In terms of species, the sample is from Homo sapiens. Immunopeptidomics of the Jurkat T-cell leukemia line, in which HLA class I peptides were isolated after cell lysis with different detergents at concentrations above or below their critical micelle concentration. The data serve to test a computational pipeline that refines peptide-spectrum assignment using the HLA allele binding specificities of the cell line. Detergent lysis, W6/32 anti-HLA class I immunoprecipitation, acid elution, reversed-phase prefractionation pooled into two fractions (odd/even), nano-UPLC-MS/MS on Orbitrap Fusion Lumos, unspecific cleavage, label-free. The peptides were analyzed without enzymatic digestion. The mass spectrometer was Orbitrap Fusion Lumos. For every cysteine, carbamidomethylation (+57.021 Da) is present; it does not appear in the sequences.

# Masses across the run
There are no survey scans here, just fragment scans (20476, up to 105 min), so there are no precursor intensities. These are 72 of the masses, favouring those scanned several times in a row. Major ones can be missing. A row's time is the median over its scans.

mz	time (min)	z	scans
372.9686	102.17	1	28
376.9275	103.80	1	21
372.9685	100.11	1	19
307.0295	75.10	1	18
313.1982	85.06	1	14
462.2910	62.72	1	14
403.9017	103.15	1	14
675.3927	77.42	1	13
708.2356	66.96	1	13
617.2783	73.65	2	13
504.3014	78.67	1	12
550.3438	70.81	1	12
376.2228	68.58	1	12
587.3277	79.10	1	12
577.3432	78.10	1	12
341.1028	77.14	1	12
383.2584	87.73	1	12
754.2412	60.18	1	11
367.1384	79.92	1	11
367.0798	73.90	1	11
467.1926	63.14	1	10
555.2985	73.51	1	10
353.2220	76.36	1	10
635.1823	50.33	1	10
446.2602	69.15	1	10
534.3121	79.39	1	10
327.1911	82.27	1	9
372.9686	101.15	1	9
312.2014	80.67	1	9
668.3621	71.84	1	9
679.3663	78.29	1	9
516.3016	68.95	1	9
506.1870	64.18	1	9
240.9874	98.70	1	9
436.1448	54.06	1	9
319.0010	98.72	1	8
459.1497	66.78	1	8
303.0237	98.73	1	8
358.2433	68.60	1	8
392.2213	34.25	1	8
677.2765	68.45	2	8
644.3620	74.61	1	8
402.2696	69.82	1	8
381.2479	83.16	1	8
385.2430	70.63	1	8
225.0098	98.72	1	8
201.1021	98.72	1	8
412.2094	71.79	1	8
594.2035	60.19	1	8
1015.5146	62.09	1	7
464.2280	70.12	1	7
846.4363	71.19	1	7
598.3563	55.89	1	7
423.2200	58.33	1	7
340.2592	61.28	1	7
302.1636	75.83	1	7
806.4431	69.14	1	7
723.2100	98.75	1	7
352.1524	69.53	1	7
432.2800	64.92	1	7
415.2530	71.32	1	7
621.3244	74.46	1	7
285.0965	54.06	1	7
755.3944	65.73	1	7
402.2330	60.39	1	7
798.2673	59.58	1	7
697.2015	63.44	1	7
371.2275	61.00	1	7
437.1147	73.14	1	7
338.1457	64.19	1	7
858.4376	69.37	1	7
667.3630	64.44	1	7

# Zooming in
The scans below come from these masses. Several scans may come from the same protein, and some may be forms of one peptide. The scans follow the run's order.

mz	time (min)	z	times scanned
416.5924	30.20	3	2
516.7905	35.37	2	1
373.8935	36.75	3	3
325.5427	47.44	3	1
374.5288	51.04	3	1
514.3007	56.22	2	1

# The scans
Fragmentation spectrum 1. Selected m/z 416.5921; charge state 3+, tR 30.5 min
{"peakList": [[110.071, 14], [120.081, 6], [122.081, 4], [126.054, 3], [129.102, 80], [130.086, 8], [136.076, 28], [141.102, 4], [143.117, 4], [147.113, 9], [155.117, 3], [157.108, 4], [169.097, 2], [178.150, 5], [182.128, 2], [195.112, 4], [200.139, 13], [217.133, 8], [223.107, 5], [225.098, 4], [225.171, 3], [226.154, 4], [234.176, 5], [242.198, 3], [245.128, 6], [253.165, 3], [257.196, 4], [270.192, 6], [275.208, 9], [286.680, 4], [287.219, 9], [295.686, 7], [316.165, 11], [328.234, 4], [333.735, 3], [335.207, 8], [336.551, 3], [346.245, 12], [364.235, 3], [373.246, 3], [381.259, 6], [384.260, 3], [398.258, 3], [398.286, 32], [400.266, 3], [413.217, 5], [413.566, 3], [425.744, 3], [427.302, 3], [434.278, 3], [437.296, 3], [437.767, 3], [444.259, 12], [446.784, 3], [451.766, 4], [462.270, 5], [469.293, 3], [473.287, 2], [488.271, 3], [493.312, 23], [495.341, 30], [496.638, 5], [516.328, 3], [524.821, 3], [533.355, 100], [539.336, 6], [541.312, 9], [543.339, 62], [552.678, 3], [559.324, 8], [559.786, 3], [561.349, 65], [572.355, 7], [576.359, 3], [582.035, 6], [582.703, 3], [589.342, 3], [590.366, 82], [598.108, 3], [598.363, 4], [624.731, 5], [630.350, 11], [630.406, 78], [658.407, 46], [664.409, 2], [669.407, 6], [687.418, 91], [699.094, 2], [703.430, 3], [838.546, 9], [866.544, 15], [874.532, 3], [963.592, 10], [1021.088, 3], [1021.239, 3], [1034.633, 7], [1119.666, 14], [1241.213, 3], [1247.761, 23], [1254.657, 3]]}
Possible identities: {"RLKYPPFAKK": "very high"}
Peak assignments: 533.355: a4; 687.418: y6; 590.366: y5; 129.102: y1-H2O; 630.406: a5; 561.349: b4; 543.339: b4-H2O; 658.407: b5; 398.286: b3; 136.076: Imm-Y; 493.312: y4; 1247.761: p; 200.139: int AK; 444.259: int PFAK; 346.245: y3; 316.165: int PFA; 541.312: int PPFAK; 147.113: y1; 275.208: y2; 217.133: int PF-CO; 130.086: y1-NH3; 295.686: y5++; 245.128: int PF; 120.081: Imm-F; 381.259: b3-NH3; 270.192: b2; 413.217: int PPFA; 195.112: int PP; 257.196: y2-H2O; 451.766: b7++; 328.234: y3-H2O; 242.198: a2; 253.165: b2-NH3; 425.744: y7++

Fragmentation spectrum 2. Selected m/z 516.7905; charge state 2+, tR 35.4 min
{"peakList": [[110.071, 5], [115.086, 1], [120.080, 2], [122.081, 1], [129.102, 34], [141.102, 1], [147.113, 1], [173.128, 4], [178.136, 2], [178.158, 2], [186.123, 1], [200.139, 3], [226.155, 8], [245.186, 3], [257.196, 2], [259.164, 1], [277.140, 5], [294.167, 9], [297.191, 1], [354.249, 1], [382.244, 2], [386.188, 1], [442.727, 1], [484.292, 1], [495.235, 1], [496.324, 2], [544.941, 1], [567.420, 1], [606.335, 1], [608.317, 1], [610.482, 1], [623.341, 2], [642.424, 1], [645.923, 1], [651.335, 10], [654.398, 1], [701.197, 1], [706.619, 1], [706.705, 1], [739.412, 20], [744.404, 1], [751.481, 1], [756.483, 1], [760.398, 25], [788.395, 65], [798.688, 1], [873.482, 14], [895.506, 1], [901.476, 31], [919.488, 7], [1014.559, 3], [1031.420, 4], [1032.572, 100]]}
Possible identities: {"HRPPYHLL": "high"}
Peak assignments: 1032.572: p; 788.395: b6; 901.476: b7; 760.398: a6; 739.412: y6; 873.482: a7; 651.335: b5; 294.167: b2; 110.071: Imm-H; 277.140: b2-NH3; 245.186: y2; 382.244: y3; 623.341: a5; 608.317: int PPYHL; 442.727: b7-NH3++; 386.188: b6-NH3++; 495.235: int PPYH; 895.506: y7

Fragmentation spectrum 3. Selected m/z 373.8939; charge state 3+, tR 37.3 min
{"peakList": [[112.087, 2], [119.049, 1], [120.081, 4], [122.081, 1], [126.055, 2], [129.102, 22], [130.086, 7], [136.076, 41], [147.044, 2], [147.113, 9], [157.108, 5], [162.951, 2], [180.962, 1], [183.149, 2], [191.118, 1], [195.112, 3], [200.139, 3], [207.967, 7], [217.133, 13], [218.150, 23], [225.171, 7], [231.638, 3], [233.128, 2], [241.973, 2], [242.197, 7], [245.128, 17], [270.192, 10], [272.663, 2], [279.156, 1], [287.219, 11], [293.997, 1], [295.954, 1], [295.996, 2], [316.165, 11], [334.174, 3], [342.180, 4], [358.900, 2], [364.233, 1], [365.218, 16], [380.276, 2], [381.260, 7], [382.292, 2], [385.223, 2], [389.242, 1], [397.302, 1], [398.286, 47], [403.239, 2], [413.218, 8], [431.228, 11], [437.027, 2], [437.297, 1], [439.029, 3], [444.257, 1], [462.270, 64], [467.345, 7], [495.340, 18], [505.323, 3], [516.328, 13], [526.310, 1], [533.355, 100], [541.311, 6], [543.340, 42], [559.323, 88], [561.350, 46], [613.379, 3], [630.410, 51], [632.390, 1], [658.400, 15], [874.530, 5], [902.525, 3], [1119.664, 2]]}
Compared with scan 1, this peptide measures about 128.09 Da lighter. The peaks in common include scan 1's b2, b3, b4, b5 and y1. Shifted by that mass, divided by the ion's charge: scan 1's y3 to 218.150 (y2 here), y4 to 365.218 (y3 here), y5 to 462.270 (y4 here), y5++ to 231.638 (y4++ here), y6 to 559.323 (y5 here).
Possible identities: {"RLKYPPFAK": "very high"}
Peak assignments: 533.355: a4; 559.323: y5; 462.270: y4; 630.410: a5; 398.286: b3; 561.350: b4; 543.340: b4-H2O; 136.076: Imm-Y; 218.150: y2; 129.102: y1-H2O; 245.128: int PF; 365.218: y3; 658.400: b5; 217.133: int PF-CO; 316.165: int PFA; 270.192: b2; 147.113: y1; 413.218: int PPFA; 130.086: y1-NH3; 381.260: b3-NH3; 242.197: a2; 874.530: a7; 120.081: Imm-F; 342.180: int PPF; 200.139: y2-H2O; 231.638: y4++; 902.525: b7; 195.112: int PP; 1119.664: p; 112.087: Imm-R-NH3; 272.663: b4-NH3++; 380.276: b3-H2O; 444.257: y4-H2O

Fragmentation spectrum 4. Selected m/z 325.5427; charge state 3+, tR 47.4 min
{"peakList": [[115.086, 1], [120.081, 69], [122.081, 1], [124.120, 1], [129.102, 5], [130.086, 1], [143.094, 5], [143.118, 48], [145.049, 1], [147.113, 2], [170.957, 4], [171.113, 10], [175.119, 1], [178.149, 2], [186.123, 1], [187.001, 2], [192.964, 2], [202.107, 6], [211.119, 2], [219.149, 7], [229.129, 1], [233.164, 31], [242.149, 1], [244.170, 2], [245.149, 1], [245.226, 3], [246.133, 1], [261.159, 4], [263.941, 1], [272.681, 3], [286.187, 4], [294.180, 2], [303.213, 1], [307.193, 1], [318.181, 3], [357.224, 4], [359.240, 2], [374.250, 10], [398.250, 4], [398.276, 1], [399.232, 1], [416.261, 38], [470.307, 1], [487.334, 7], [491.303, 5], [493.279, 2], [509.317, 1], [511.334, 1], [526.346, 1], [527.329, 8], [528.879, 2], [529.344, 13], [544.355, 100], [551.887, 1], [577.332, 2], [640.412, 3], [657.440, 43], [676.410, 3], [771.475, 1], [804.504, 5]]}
Possible identities: {"AVFLGLARK": "very high"}
Peak assignments: 544.355: y5; 120.081: Imm-F; 143.118: a2; 657.440: y6; 233.164: int FL-CO; 171.113: b2; 374.250: y3; 527.329: y5-NH3; 487.334: y4; 129.102: y1-H2O; 804.504: y7; 398.250: int GLAR; 357.224: y3-NH3; 286.187: y2-NH3; 261.159: int FL; 272.681: y5++; 318.181: b3; 640.412: y6-NH3; 147.113: y1; 244.170: y4++; 303.213: y2; 242.149: int GLA; 470.307: y4-NH3; 130.086: y1-NH3

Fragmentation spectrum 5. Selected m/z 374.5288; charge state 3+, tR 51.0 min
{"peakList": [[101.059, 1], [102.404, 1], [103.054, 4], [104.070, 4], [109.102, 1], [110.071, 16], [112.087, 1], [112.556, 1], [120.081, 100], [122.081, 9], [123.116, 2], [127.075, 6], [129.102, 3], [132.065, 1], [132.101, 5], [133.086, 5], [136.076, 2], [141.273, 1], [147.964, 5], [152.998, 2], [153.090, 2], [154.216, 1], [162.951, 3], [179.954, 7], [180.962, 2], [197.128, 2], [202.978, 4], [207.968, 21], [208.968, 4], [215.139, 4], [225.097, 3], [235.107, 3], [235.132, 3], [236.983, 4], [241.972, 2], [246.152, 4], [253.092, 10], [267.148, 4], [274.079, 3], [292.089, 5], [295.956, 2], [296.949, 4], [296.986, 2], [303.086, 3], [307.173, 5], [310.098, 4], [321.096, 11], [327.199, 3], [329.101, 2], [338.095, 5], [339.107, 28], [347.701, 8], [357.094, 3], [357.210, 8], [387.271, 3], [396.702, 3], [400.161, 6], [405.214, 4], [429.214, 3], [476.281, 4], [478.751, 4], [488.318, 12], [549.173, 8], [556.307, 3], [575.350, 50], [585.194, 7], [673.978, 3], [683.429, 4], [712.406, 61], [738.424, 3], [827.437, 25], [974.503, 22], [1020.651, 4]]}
Possible identities: {"FFDHSTRIV": "very high"}
Peak assignments: 120.081: Imm-F; 712.406: y6; 575.350: y5; 827.437: y7; 974.503: y8; 110.071: Imm-H; 488.318: y4; 253.092: int DH; 347.701: y6-H2O++; 400.161: int FDH; 405.214: y7-H2O++; 267.148: a2; 478.751: y8-H2O++; 225.097: int HS; 387.271: y3; 112.087: Imm-R-NH3

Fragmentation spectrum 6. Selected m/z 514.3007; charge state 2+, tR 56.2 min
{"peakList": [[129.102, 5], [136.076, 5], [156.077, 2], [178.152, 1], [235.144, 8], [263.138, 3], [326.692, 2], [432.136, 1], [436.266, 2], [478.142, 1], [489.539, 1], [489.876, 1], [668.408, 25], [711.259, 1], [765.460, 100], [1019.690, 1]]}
Possible identities: {"VYPPVRPSL": "high"}
Peak assignments: 765.460: y7; 668.408: y6; 235.144: a2; 136.076: Imm-Y; 263.138: b2

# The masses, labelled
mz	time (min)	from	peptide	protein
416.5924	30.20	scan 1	RLKYPPFAKK	ERI1
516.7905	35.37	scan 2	HRPPYHLL	EDC4
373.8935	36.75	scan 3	RLKYPPFAK	ERI1
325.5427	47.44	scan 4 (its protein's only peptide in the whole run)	AVFLGLARK	FDPS (rests on one peptide)
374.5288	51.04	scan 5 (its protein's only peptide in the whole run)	FFDHSTRIV	DYNC1I2 (rests on one peptide)
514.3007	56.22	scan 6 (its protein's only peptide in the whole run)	VYPPVRPSL	GLB1L3 (rests on one peptide)

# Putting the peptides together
- Scans 1 and 3: 2 peptides of 3'-5' exoribonuclease 1 (ERI1, Q8IV48). These scans cover residues 247-256 of its 349 residues.